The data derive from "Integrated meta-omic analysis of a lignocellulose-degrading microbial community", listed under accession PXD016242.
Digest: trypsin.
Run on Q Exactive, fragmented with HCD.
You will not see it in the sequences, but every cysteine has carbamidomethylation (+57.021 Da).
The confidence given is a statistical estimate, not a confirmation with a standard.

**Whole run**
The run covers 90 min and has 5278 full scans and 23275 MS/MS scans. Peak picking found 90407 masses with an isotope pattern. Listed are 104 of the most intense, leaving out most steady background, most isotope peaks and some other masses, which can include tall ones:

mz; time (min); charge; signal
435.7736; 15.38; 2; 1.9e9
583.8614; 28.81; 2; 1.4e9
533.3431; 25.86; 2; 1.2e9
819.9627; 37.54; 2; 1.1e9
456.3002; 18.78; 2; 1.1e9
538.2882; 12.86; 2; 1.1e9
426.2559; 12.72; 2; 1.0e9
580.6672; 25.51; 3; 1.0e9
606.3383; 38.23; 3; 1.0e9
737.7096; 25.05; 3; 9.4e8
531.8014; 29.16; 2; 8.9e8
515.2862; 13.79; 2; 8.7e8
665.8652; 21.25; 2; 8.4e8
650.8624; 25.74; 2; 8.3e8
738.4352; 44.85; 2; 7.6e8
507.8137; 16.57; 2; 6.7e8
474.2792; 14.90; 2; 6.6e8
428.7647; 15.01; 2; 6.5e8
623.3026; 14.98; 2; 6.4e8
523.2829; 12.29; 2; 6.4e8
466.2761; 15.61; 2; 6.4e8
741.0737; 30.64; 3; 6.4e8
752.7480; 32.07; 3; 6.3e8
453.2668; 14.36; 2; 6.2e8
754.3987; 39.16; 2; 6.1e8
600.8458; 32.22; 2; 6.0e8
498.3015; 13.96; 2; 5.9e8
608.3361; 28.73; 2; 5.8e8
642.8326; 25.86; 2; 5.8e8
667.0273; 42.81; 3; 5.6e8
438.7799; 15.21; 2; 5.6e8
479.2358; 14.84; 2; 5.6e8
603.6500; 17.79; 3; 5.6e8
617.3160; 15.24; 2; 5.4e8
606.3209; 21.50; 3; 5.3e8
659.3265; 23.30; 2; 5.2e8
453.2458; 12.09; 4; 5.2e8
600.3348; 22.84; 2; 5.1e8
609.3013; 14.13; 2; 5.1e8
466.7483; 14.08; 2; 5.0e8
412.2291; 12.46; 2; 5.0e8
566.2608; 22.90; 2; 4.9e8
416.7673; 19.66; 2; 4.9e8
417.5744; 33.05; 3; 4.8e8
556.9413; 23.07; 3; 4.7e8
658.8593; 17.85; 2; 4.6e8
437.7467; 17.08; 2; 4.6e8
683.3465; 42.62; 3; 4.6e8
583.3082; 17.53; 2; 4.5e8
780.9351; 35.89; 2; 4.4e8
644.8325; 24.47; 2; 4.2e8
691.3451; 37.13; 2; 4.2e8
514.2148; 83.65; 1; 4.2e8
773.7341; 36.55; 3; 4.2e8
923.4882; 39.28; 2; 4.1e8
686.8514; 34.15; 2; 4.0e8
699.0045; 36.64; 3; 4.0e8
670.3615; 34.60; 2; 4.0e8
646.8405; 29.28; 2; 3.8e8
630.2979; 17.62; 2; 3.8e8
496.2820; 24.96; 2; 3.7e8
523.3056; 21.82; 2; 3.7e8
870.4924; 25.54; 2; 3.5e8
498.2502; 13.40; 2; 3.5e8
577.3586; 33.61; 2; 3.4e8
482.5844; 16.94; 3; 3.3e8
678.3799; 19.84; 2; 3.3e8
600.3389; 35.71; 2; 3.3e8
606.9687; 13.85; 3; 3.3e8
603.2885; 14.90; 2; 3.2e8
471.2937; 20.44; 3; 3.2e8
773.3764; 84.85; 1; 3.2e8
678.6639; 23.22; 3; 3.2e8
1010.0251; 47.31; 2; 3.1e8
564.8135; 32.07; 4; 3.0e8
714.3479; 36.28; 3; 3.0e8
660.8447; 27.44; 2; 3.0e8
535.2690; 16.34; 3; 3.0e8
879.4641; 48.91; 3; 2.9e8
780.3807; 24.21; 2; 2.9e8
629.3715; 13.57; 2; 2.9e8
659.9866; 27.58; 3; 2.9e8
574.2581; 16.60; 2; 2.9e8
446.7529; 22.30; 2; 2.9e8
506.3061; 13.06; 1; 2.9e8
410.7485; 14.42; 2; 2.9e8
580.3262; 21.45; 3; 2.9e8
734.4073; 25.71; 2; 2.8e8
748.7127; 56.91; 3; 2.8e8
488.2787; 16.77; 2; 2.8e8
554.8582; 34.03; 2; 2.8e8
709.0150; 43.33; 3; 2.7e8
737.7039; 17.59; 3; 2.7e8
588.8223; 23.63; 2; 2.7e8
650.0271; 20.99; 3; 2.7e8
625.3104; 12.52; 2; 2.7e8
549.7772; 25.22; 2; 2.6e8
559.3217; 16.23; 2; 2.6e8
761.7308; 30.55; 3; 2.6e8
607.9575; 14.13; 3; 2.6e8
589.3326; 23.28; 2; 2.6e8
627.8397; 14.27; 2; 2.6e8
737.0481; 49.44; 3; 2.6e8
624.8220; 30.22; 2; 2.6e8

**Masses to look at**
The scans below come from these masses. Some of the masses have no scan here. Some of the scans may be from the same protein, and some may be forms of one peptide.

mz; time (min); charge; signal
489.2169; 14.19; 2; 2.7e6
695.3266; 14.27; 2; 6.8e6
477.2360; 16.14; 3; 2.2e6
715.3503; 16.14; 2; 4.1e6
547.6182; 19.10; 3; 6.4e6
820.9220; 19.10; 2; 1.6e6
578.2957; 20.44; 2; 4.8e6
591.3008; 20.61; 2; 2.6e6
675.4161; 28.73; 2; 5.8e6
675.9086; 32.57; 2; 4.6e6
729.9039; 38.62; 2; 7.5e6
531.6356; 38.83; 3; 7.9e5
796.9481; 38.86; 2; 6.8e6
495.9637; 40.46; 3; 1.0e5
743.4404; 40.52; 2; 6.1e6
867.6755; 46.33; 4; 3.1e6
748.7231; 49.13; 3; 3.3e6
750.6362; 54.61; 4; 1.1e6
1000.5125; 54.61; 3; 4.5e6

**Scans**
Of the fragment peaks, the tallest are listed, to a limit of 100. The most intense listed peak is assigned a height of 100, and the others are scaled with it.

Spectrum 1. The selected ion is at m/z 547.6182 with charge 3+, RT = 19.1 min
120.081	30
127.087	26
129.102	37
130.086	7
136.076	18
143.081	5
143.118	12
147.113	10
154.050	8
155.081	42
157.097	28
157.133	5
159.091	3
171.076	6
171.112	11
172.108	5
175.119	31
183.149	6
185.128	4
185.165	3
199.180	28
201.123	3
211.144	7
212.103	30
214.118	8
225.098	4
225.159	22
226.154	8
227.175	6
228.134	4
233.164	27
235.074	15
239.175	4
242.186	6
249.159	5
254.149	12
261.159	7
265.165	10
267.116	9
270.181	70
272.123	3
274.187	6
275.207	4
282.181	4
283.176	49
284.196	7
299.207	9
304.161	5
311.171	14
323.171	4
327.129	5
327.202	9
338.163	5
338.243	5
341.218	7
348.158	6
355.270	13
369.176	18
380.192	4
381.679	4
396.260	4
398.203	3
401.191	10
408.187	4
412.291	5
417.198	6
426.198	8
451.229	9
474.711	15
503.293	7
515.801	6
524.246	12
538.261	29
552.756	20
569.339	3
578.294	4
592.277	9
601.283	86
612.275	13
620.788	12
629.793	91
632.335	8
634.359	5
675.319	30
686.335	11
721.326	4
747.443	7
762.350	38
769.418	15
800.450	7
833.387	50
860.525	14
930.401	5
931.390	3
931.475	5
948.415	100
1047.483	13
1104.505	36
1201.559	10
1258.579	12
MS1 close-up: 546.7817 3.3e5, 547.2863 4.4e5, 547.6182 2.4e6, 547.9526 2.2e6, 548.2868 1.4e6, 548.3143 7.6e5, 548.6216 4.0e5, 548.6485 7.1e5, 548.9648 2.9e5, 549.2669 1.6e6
First choice: VGLIGPGVDASHSFER 99%
Fragment ions: 120.081 imm. F, 127.087 GP-CO internal, 129.102 a2, 143.118 GL-CO internal, 155.081 GP internal, 157.097 b2, 171.112 GL internal, 175.119 y1, 199.180 LI-CO internal, 212.103 GPG internal, 225.098 SH internal, 227.175 LI internal, 242.186 a3, 254.149 PGV internal, 270.181 b3, 272.123 GVD internal, 284.196 GLI internal, 304.161 y2, 311.171 GPGV internal, 338.163 y5^2, 341.218 GLIG internal, 369.176 PGVD internal, 381.679 y6^2, 417.198 y7^2, 451.229 y3, 474.711 y8^2, 524.246 y9^2, 538.261 y4, 552.756 y10^2, 592.277 y11-H2O^2, 601.283 y11^2, 620.788 y12-H2O^2, 629.793 y12^2, 675.319 y5, 686.335 y13^2, 762.350 y6, 833.387 y7, 930.401 y8-H2O, 931.390 y8-NH3, 948.415 y8, 1047.483 y9, 1104.505 y10, 1201.559 y11, 1258.579 y12

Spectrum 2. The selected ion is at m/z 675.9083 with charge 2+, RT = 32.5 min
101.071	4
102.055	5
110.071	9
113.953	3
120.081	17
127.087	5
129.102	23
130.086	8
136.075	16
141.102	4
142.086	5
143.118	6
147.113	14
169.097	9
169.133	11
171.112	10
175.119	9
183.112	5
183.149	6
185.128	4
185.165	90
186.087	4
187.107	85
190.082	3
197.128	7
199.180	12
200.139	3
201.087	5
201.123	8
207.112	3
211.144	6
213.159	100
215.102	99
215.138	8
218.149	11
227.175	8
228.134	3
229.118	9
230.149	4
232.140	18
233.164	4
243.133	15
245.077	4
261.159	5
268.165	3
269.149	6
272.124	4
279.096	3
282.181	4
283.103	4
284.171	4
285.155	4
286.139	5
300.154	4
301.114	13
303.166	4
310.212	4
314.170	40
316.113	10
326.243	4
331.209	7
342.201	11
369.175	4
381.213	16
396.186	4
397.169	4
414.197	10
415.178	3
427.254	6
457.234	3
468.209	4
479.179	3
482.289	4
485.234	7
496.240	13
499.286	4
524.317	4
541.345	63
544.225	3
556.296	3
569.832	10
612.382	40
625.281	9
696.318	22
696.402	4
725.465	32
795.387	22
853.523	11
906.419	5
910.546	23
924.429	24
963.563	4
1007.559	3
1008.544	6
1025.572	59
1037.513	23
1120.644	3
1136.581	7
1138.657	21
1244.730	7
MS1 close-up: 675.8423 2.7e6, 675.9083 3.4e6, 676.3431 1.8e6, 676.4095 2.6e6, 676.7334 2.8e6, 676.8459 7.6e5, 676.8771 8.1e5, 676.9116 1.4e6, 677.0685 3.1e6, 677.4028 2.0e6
First choice: VLLN[Deamidated]GQLAPIVGR 99%
Fragment ions: 101.071 imm. Q, 175.119 y1, 185.165 a2, 213.159 b2, 232.140 y2, 282.181 LAP internal, 286.139 LN[Deamidated]G internal, 301.114 N[Deamidated]GQ internal, 310.212 PIV internal, 326.243 b3, 331.209 y3, 342.201 LLN[Deamidated] internal, 414.197 LN[Deamidated]GQ internal, 524.317 y5-NH3, 541.345 y5, 569.832 y11^2, 612.382 y6, 725.465 y7, 853.523 y8, 910.546 y9, 1008.544 y10-NH3, 1025.572 y10, 1138.657 y11

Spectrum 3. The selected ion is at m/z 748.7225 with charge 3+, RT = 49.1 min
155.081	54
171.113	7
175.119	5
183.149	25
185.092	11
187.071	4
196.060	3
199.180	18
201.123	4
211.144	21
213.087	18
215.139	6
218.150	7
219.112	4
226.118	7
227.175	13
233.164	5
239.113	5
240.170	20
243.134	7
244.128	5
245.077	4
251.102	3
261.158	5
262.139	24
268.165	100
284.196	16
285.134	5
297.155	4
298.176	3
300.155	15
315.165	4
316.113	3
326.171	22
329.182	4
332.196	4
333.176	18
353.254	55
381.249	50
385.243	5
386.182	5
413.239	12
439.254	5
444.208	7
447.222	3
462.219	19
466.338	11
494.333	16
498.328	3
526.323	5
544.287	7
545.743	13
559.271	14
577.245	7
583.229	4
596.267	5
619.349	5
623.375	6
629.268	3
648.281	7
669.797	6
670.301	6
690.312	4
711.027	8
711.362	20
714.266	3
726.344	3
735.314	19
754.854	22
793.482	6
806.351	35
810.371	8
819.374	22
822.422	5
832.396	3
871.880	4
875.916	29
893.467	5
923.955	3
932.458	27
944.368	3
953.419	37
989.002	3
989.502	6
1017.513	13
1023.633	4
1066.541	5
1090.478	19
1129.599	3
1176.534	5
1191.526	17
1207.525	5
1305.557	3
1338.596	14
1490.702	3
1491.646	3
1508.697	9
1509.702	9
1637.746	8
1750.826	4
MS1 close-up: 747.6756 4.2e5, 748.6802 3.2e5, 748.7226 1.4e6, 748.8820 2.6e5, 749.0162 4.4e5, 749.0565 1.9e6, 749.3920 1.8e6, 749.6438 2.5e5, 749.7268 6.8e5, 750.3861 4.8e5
First choice: LPGIIIEGLFTHFASADEADK 99%
Fragment ions: 155.081 PG internal, 171.113 GI internal, 183.149 a2, 187.071 EG internal, 199.180 II-CO internal, 211.144 b2, 215.139 IE-CO internal, 219.112 FA internal, 227.175 II internal, 233.164 LF-CO internal, 239.113 TH internal, 240.170 a3, 243.134 IE internal, 244.128 y2-H2O, 245.077 DE internal, 261.158 LF internal, 262.139 y2, 268.165 b3, 284.196 GII internal, 285.134 HF internal, 300.155 IEG internal, 315.165 y3-H2O, 316.113 ADE internal, 333.176 y3, 353.254 a4, 381.249 b4, 386.182 FTH internal, 413.239 IIEG internal, 444.208 y4-H2O, 447.222 EGLF internal, 462.219 y4, 466.338 a5, 494.333 b5, 545.743 y10^2, 577.245 y5, 596.267 y11^2, 623.375 PGIIIE internal, 648.281 y6, 669.797 y12^2, 670.301 y12^2 13C, 711.027 y20^3, 711.362 y20^3 13C, 726.344 y13^2, 735.314 y7, 754.854 y14^2, 793.482 b8, 806.351 y8, 810.371 y15-H2O^2, 819.374 y15^2, 875.916 y16^2, 932.458 y17^2, 953.419 y9, 989.002 y18^2, 989.502 y18^2 13C, 1017.513 y19^2, 1090.478 y10, 1191.526 y11, 1338.596 y12, 1490.702 y14-H2O, 1508.697 y14, 1509.702 y14 13C, 1637.746 y15, 1750.826 y16

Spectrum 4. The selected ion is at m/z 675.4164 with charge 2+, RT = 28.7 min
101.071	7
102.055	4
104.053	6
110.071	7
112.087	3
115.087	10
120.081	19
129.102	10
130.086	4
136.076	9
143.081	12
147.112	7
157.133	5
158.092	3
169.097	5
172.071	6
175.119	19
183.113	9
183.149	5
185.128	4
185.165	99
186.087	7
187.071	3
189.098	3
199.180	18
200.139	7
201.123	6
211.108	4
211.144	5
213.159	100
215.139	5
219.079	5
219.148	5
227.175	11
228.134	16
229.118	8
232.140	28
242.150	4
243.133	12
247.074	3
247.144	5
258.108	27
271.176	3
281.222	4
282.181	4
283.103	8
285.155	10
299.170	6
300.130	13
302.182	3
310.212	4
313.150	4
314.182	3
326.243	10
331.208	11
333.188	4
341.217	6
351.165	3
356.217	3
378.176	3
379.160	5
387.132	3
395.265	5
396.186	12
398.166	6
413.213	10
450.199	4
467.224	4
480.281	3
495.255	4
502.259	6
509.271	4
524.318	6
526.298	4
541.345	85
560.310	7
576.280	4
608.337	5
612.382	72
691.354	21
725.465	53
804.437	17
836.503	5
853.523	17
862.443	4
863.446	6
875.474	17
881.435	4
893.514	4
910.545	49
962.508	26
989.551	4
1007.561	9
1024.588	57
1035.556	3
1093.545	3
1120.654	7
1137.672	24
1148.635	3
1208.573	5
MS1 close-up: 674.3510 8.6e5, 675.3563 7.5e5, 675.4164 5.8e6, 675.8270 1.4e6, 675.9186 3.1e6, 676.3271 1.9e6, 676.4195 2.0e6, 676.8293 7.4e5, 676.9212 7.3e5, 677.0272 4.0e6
Against scan 2, this peptide measures about 0.98 Da lighter. The peaks in common include that scan's y1, y2, y3, y5, y6, y7, y8 and y9. Shifted by that mass: scan 2's y10 to 1024.588, y11 to 1137.672.
First choice: VLLNGQLAPIVGR 99%
Fragment ions: 101.071 imm. Q, 112.087 imm. R-NH3, 157.133 LA-CO internal, 158.092 y1-NH3, 169.097 AP internal, 172.071 NG internal, 175.119 y1, 183.149 PI-CO internal, 185.128 LA internal, 185.165 a2, 186.087 GQ internal, 199.180 LL-CO internal, 200.139 LN-CO internal, 211.144 PI internal, 213.159 b2, 227.175 LL internal, 228.134 LN internal, 232.140 y2, 242.150 QL internal, 282.181 LAP internal, 285.155 LNG internal, 299.170 GQL internal, 300.130 NGQ internal, 310.212 PIV internal, 314.182 y3-NH3, 326.243 b3, 331.208 y3, 341.217 LLN internal, 395.265 LAPI internal, 413.213 LNGQ internal, 480.281 b5-NH3, 524.318 y5-NH3, 541.345 y5, 608.337 b6-NH3, 612.382 y6, 725.465 y7, 836.503 y8-NH3, 853.523 y8, 893.514 y9-NH3, 910.545 y9, 1007.561 y10-NH3, 1024.588 y10, 1120.654 y11-NH3, 1137.672 y11

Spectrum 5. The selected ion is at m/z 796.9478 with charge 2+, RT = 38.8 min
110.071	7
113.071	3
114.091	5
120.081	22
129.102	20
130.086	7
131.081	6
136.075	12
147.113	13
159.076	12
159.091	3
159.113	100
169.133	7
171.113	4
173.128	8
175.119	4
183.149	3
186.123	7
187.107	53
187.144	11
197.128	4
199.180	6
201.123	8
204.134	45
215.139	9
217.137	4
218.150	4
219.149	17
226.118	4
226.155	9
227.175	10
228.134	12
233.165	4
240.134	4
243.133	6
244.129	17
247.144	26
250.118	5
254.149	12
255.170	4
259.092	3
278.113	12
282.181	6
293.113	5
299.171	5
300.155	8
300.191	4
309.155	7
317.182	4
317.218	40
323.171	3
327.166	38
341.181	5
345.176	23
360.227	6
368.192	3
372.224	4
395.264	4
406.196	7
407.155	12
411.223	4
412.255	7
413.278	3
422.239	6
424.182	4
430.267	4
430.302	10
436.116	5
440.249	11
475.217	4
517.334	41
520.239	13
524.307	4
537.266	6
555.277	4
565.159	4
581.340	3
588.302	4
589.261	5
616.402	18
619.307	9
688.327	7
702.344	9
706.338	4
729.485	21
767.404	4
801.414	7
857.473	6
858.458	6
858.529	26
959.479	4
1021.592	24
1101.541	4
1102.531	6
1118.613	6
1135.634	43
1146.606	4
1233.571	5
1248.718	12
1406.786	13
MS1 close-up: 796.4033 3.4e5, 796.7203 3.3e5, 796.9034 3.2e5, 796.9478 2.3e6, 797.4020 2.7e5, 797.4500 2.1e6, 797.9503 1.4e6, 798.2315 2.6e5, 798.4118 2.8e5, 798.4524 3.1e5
First choice: SVGTINYELVSIIGK 99%
Fragment ions: 129.102 y1-H2O, 130.086 y1-NH3, 131.081 GT-CO internal, 136.075 imm. Y, 147.113 y1, 159.076 GT internal, 159.113 a2, 171.113 IG internal, 173.128 SI-CO internal, 186.123 y2-H2O, 187.107 b2, 187.144 TI-CO internal, 197.128 TI-H2O internal, 199.180 II-CO internal, 201.123 SI internal, 204.134 y2, 215.139 TI internal, 226.118 b3-H2O, 227.175 II internal, 228.134 IN internal, 243.133 EL internal, 244.129 b3, 250.118 NY-CO internal, 278.113 NY internal, 293.113 YE internal, 300.191 y3-NH3, 317.182 a4, 317.218 y3, 327.166 b4-H2O, 345.176 b4, 406.196 YEL internal, 407.155 NYE internal, 413.278 y4-NH3, 430.302 y4, 440.249 b5-H2O, 517.334 y5, 520.239 INYE internal, 555.277 b6-NH3, 616.402 y6, 729.485 y7, 858.529 y8, 959.479 b9-H2O, 1021.592 y9, 1118.613 y10-NH3, 1135.634 y10, 1248.718 y11, 1406.786 y13

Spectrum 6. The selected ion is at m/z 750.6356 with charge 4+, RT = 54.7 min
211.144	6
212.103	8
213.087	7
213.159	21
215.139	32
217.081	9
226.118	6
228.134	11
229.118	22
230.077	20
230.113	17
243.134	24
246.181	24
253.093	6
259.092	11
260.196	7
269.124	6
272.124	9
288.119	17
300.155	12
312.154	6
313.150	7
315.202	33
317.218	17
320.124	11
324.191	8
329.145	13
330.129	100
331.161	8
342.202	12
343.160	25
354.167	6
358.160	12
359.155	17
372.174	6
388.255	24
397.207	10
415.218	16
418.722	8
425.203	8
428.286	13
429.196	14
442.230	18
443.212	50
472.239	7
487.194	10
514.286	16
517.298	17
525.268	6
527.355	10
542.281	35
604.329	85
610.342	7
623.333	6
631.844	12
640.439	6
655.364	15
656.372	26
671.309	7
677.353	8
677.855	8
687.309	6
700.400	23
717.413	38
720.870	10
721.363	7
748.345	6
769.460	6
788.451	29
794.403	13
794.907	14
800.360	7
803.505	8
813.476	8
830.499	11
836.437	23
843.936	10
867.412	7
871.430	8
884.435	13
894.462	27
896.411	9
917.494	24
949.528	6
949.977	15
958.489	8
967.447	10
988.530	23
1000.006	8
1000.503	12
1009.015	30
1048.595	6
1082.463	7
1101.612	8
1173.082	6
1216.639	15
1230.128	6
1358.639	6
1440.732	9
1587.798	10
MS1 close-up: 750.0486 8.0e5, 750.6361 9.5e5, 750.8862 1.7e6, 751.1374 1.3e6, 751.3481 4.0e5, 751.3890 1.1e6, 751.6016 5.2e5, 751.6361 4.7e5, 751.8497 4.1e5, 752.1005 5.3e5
First choice: AEEIVLNDVTQTVFSHDLAEALSEAAVK 99%
Fragment ions: 212.103 TQ-H2O internal, 213.159 IV internal, 215.139 EI-CO internal, 217.081 SE internal, 228.134 LN internal, 229.118 DL internal, 230.077 ND internal, 230.113 TQ internal, 243.134 EI internal, 246.181 y2, 253.093 HD internal, 259.092 EE internal, 272.124 AEA internal, 288.119 SEA internal, 300.155 DLA internal, 313.150 TQT-H2O internal, 317.218 y3, 324.191 EIV-H2O internal, 329.145 NDV internal, 330.129 b3, 331.161 TQT internal, 342.202 EIV internal, 343.160 LND internal, 354.167 EEI-H2O internal, 359.155 SEAA internal, 372.174 EEI internal, 388.255 y4, 415.218 a4, 425.203 b4-H2O, 429.196 DLAE internal, 442.230 VLND internal, 443.212 b4, 487.194 FSHD internal, 514.286 a5, 517.298 y5, 542.281 b5, 604.329 y6, 655.364 b6, 677.353 y13^2, 677.855 y13^2 13C, 717.413 y7, 720.870 y14^2, 788.451 y8, 794.403 y15^2, 794.907 y15^2 13C, 843.936 y16^2, 867.412 b8-NH3, 884.435 b8, 894.462 y17^2, 917.494 y9, 958.489 y18^2, 988.530 y10, 1000.006 y19-H2O^2, 1000.503 y19-NH3^2, 1009.015 y19^2, 1101.612 y11, 1173.082 y22^2, 1216.639 y12, 1440.732 y14, 1587.798 y15

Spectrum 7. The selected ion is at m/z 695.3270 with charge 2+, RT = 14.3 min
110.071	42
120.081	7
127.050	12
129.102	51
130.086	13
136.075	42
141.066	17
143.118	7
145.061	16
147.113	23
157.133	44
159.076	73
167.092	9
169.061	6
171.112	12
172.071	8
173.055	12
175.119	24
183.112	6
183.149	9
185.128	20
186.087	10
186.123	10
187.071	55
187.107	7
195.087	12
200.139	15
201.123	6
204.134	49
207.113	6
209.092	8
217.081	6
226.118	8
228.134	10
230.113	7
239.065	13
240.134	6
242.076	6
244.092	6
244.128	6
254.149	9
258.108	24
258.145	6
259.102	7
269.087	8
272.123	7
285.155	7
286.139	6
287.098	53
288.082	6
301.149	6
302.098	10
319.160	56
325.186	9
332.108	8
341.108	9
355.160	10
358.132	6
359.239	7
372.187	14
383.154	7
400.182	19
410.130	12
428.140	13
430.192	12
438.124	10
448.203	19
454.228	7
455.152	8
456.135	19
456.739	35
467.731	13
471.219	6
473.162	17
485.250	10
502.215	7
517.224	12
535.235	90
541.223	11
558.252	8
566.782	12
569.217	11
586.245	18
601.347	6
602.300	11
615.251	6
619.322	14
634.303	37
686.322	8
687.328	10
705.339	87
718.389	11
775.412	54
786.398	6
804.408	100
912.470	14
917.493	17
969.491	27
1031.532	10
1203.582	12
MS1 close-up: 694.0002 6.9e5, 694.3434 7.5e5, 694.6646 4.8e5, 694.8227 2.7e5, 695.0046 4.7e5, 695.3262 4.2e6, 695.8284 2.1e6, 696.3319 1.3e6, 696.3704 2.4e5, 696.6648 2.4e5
First choice: ADAYGHGVMEIAR 90%
Fragment ions: 110.071 imm. H, 136.075 imm. Y, 159.076 a2, 169.061 b2-H2O, 175.119 y1, 187.071 b2, 230.113 a3, 258.108 b3, 359.239 y3, 456.739 y8^2, 485.250 y9^2, 566.782 y10^2, 602.300 y11^2, 615.251 b6, 619.322 y5, 686.322 precursor-H2O^2, 718.389 y6, 775.412 y7, 912.470 y8, 969.491 y9, 1203.582 y11

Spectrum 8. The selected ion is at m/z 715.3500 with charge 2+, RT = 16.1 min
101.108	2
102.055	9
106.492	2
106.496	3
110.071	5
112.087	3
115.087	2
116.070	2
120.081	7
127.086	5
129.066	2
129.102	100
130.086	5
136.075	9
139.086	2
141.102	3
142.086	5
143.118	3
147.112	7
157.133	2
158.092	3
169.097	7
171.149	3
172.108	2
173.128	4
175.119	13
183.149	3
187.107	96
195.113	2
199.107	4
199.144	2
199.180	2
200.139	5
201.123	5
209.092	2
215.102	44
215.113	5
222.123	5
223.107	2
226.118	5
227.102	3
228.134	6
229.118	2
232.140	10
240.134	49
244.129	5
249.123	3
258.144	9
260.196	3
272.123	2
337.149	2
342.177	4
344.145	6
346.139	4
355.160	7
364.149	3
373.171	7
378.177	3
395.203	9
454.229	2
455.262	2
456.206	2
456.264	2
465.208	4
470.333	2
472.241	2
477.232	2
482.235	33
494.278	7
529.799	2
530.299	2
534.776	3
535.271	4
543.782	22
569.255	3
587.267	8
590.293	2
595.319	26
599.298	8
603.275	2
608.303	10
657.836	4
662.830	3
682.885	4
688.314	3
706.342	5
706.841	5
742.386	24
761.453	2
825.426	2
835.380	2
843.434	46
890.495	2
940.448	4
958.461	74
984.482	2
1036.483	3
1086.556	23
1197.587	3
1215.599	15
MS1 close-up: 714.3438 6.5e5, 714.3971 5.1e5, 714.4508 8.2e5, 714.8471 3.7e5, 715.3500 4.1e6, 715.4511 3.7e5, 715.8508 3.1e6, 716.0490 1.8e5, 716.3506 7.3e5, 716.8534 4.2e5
First choice: DVEKDTFISYGR 99%
Fragment ions: 101.108 imm. K, 102.055 imm. E, 112.087 imm. R-NH3, 120.081 imm. F, 136.075 imm. Y, 158.092 y1-NH3, 173.128 IS-CO internal, 175.119 y1, 187.107 a2, 201.123 IS internal, 215.102 b2, 215.113 y2-NH3, 229.118 VE internal, 232.140 y2, 240.134 EK-H2O internal, 244.129 KD internal, 249.123 TF internal, 258.144 EK internal, 344.145 b3, 346.139 DTF-H2O internal, 355.160 EKD-H2O internal, 364.149 DTF internal, 373.171 EKD internal, 378.177 y3-NH3, 395.203 y3, 454.229 b4-H2O, 465.208 y4-NH3, 472.241 b4, 477.232 DTFI internal, 482.235 y4, 534.776 y9-H2O^2, 535.271 y9-NH3^2, 543.782 y9^2, 569.255 b5-H2O, 587.267 b5, 595.319 y5, 599.298 y10-H2O^2, 608.303 y10^2, 657.836 y11^2, 688.314 b6, 706.342 precursor-H2O^2, 706.841 precursor-NH3^2, 742.386 y6, 825.426 y7-H2O, 835.380 b7, 843.434 y7, 940.448 y8-H2O, 958.461 y8, 1086.556 y9, 1197.587 y10-H2O, 1215.599 y10

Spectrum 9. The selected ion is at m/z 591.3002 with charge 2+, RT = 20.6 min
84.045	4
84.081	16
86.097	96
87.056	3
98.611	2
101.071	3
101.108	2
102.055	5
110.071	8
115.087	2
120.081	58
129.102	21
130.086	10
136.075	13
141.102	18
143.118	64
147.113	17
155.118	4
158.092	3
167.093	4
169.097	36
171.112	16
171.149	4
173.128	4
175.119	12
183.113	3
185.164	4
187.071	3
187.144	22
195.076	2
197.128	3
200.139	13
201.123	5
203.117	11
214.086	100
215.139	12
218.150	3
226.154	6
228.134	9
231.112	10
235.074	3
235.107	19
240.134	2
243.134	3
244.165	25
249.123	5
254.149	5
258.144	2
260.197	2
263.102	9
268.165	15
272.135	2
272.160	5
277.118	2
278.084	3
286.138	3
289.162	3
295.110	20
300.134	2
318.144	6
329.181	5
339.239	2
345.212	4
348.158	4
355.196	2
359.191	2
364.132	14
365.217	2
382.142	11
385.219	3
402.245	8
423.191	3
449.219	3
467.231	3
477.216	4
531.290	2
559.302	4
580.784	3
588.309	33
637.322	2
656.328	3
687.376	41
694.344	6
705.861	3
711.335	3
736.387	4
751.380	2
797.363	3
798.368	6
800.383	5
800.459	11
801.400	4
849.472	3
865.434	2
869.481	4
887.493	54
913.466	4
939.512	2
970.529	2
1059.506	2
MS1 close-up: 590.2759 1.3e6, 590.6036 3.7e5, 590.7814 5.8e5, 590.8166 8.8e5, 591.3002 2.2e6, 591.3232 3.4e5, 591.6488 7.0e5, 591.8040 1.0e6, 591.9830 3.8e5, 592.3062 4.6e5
First choice: FM[Oxidation]SIVGELNR 99%
Fragment ions: 84.045 imm. E-H2O, 86.097 imm. L/I, 87.056 imm. N, 102.055 imm. E, 120.081 imm. F, 158.092 y1-NH3, 175.119 y1, 231.112 b2-CH4SO, 272.135 y2-NH3, 286.138 VGE internal, 289.162 y2, 295.110 b2, 318.144 b3-CH4SO, 348.158 M[Oxidation]SI internal, 364.132 b3-H2O, 382.142 b3, 385.219 y3-NH3, 402.245 y3, 477.216 b4-H2O, 531.290 y4, 559.302 precursor-CH4SO^2, 588.309 y5, 687.376 y6, 800.459 y7, 869.481 y8-H2O, 887.493 y8, 970.529 y9-CH4SO

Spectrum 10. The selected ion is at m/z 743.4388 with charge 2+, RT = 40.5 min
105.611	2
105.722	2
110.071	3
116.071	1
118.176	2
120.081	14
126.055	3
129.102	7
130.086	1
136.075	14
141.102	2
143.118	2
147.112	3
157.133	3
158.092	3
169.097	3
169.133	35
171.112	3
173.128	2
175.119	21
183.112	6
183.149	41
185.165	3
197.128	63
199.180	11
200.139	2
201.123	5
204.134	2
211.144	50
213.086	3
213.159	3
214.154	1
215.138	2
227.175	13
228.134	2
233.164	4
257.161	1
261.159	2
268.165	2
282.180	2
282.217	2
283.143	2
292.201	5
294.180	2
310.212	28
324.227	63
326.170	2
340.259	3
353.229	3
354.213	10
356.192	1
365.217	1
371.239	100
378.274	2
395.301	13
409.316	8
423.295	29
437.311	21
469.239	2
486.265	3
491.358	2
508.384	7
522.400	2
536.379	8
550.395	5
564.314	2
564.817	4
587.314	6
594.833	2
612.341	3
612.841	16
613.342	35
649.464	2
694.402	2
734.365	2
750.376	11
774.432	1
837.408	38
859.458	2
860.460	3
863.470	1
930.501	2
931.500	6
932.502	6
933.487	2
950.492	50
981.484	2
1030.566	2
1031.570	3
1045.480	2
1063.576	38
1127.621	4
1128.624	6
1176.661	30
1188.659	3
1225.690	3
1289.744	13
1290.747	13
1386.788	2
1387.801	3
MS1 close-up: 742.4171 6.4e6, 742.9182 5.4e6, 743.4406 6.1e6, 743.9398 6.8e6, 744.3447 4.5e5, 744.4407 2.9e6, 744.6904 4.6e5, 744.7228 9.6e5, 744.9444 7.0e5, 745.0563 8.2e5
First choice: VPILILSYTDPVR 99%
Fragment ions: 136.075 imm. Y, 158.092 y1-NH3, 169.133 a2, 173.128 LS-CO internal, 175.119 y1, 183.112 LS-H2O internal, 183.149 PI-CO internal, 197.128 b2, 199.180 IL-CO internal, 201.123 LS internal, 211.144 PI internal, 213.086 DP internal, 227.175 IL internal, 257.161 y2-NH3, 282.217 a3, 292.201 b3-H2O, 310.212 b3, 324.227 PIL internal, 340.259 ILI internal, 353.229 y3-H2O, 354.213 y3-NH3, 371.239 y3, 395.301 a4, 423.295 b4, 437.311 PILI internal, 469.239 y4-NH3, 486.265 y4, 508.384 a5, 536.379 b5, 550.395 PILIL internal, 587.314 y5, 649.464 b6, 750.376 y6, 837.408 y7, 950.492 y8, 1063.576 y9, 1176.661 y10, 1289.744 y11, 1290.747 y11 13C, 1386.788 y12, 1387.801 y12 13C

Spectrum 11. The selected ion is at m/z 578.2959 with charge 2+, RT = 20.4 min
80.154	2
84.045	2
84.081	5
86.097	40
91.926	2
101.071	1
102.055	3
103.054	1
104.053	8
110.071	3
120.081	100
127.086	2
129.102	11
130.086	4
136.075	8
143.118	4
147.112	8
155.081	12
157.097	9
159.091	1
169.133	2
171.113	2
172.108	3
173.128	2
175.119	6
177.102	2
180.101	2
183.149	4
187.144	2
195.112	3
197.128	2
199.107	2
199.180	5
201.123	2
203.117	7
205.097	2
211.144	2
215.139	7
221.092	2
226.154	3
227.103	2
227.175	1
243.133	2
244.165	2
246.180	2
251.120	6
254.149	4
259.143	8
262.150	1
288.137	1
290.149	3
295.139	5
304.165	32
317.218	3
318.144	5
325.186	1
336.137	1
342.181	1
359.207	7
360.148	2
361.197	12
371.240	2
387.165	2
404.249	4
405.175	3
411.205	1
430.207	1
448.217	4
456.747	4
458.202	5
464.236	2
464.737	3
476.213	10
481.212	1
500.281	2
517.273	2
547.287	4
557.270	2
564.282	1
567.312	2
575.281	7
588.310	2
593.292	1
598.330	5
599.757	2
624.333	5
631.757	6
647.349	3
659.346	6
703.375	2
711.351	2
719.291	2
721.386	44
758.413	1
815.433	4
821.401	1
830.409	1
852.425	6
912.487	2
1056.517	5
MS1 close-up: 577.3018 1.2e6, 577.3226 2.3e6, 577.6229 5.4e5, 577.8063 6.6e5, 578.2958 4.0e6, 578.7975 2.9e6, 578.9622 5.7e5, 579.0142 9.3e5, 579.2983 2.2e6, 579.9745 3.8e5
First choice: VGFMPGYSAVK 99%
Fragment ions: 84.081 imm. K-NH3, 104.053 imm. M, 120.081 imm. F, 127.086 PG-CO internal, 129.102 a2, 130.086 y1-NH3, 136.075 imm. Y, 143.118 AV-CO internal, 147.112 y1, 155.081 PG internal, 157.097 b2, 171.113 AV internal, 177.102 GF-CO internal, 205.097 GF internal, 221.092 GY internal, 246.180 y2, 304.165 b3, 317.218 y3, 318.144 PGY internal, 336.137 GFM internal, 361.197 y7^2, 404.249 y4, 405.175 PGYS internal, 476.213 PGYSA internal, 567.312 y5, 575.281 PGYSAV internal, 624.333 y6, 703.375 y7-H2O, 721.386 y7, 852.425 y8, 1056.517 y10

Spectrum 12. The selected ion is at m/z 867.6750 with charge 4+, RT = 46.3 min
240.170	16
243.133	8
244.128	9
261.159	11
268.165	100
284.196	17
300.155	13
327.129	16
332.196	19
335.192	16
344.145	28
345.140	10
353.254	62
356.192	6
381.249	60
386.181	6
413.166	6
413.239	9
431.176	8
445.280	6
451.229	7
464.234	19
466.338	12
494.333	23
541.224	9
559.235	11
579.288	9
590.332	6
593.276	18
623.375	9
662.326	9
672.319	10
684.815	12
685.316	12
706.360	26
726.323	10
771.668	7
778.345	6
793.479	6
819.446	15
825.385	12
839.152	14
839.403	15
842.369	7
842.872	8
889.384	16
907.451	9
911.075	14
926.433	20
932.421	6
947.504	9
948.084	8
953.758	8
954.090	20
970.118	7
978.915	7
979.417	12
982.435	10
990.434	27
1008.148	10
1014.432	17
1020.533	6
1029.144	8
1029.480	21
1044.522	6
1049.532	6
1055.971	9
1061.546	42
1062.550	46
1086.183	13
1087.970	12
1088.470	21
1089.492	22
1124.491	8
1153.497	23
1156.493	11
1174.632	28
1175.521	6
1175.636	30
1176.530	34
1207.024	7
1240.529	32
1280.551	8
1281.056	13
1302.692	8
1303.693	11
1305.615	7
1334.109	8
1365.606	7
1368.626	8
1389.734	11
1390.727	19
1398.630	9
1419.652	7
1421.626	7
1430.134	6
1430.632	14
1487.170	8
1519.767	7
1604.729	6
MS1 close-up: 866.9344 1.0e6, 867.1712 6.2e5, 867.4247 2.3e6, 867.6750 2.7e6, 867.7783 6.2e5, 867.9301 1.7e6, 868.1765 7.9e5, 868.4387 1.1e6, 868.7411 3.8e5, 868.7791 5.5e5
First choice: LPGIIIEGLFTHFASADEADKSYTYM[Oxidation]QFER via the M+2 peak 99%
Fragment ions: 240.170 a3, 268.165 b3, 284.196 GII internal, 300.155 IEG internal, 345.140 ASAD internal, 353.254 a4, 381.249 b4, 386.181 FTH internal, 413.239 IIEG internal, 451.229 y3, 466.338 a5, 494.333 b5, 579.288 y4, 623.375 PGIIIE internal, 662.326 y5-CH4SO, 684.815 y10^2, 685.316 y10^2 13C, 726.323 y5, 793.479 b8, 825.385 y6-CH4SO, 842.369 y13^2, 842.872 y13^2 13C, 889.384 y6, 926.433 y7-CH4SO, 953.758 y24^3, 954.090 y24^3 13C, 978.915 y16^2, 979.417 y16^2 13C, 982.435 y17-CH4SO^2, 990.434 y7, 1014.432 y17^2, 1029.144 y26^3, 1029.480 y26^3 13C, 1049.532 b20^2, 1055.971 y18-CH4SO^2, 1087.970 y18^2, 1088.470 y18^2 13C, 1089.492 y8-CH4SO, 1153.497 y8, 1156.493 y19^2, 1176.530 y9-CH4SO, 1207.024 y20^2, 1240.529 y9, 1280.551 y21^2, 1281.056 y21^2 13C, 1365.606 y23^2, 1368.626 y10, 1419.652 y11-CH4SO, 1421.626 y24-NH3^2, 1430.134 y24^2, 1430.632 y24^2 13C

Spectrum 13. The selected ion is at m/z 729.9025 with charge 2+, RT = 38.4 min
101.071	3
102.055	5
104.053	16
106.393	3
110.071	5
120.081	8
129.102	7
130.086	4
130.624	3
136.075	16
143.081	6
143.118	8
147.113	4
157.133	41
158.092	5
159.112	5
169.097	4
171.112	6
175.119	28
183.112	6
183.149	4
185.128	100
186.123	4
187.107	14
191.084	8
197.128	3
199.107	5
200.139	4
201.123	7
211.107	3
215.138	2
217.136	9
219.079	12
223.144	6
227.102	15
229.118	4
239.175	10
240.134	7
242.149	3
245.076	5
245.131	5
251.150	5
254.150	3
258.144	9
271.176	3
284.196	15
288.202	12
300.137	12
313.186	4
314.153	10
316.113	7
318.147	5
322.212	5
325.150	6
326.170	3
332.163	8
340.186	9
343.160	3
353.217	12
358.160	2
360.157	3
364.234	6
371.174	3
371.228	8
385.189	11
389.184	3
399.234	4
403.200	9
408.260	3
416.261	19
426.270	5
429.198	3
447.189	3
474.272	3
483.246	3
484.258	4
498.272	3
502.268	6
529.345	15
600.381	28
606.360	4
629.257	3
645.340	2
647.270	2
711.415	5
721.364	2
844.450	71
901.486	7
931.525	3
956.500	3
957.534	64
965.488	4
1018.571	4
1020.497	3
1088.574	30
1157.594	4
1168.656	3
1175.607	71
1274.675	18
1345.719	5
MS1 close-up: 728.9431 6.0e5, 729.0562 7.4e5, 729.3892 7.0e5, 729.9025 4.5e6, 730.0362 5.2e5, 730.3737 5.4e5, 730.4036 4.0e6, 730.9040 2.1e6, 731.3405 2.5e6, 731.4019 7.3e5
First choice: LAVSMLDEAIQLR 99%
Fragment ions: 101.071 imm. Q, 102.055 imm. E, 104.053 imm. M, 143.118 AV-CO internal, 157.133 a2, 158.092 y1-NH3, 159.112 VS-CO internal, 169.097 VS-H2O internal, 171.112 AV internal, 175.119 y1, 185.128 b2, 187.107 VS internal, 191.084 SM-CO internal, 201.123 LD-CO internal, 217.136 ML-CO internal, 219.079 SM internal, 229.118 LD internal, 240.134 AVS-H2O internal, 242.149 IQ internal, 245.076 DE internal, 245.131 ML internal, 258.144 AVS internal, 271.176 y2-NH3, 284.196 b3, 288.202 y2, 300.137 VSM-H2O internal, 313.186 AIQ internal, 314.153 SML-H2O internal, 316.113 DEA internal, 318.147 VSM internal, 332.163 SML internal, 353.217 b4-H2O, 358.160 LDE internal, 360.157 MLD internal, 371.228 b4, 389.184 AVSM internal, 399.234 y3-NH3, 416.261 y3, 426.270 AIQL internal, 429.198 LDEA internal, 447.189 SMLD internal, 474.272 a5, 484.258 b5-H2O, 502.268 b5, 529.345 y4, 600.381 y5, 711.415 y6-H2O, 844.450 y7, 957.534 y8, 1088.574 y9, 1157.594 y10-H2O, 1175.607 y10, 1274.675 y11, 1345.719 y12

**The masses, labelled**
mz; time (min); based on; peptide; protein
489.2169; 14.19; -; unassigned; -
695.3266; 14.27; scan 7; ADAYGHGVMEIAR; Alanine racemase (A3DIW7)
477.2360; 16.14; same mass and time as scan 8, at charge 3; DVEKDTFISYGR; Alanine racemase (A3DIW7)
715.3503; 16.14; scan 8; DVEKDTFISYGR; Alanine racemase (A3DIW7)
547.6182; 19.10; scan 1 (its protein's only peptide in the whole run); VGLIGPGVDASHSFER; Putative aminopeptidase FrvX (A0A1H2UUZ4) (rests on one peptide)
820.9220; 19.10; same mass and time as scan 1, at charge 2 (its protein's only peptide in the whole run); VGLIGPGVDASHSFER; Putative aminopeptidase FrvX (A0A1H2UUZ4) (rests on one peptide)
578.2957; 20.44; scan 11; VGFMPGYSAVK; Alanine racemase (A3DIW7)
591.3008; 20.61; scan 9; FM[Oxidation]SIVGELNR; Alanine racemase (A3DIW7)
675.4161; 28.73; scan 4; VLLNGQLAPIVGR; Alanine racemase (A3DIW7)
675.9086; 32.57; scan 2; VLLN[Deamidated]GQLAPIVGR; Alanine racemase (A3DIW7)
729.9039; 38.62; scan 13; LAVSMLDEAIQLR; Alanine racemase (A3DIW7)
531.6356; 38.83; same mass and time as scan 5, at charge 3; SVGTINYELVSIIGK; Alanine racemase (A3DIW7)
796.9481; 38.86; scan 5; SVGTINYELVSIIGK; Alanine racemase (A3DIW7)
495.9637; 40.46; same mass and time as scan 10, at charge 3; VPILILSYTDPVR; Alanine racemase (A3DIW7)
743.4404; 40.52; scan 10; VPILILSYTDPVR; Alanine racemase (A3DIW7)
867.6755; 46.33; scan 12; LPGIIIEGLFTHFASADEADKSYTYM[Oxidation]QFER via the M+2 peak; Alanine racemase (A3DIW7)
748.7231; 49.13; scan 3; LPGIIIEGLFTHFASADEADK; Alanine racemase (A3DIW7)
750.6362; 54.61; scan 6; AEEIVLNDVTQTVFSHDLAEALSEAAVK; Alanine racemase (A3DIW7)
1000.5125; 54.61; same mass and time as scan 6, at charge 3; AEEIVLNDVTQTVFSHDLAEALSEAAVK; Alanine racemase (A3DIW7)

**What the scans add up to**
- Scans 2, 3, 4, 5, 6, 7, 8, 9, 10, 11, 12 and 13: 11 peptides of Alanine racemase (Cthe_2697, A3DIW7, Acetivibrio thermocellus). These scans cover residues 42-54, 64-76, 82-122, 140-150, 158-197, 261-272, 303-315 and 357-371 of its 391 residues.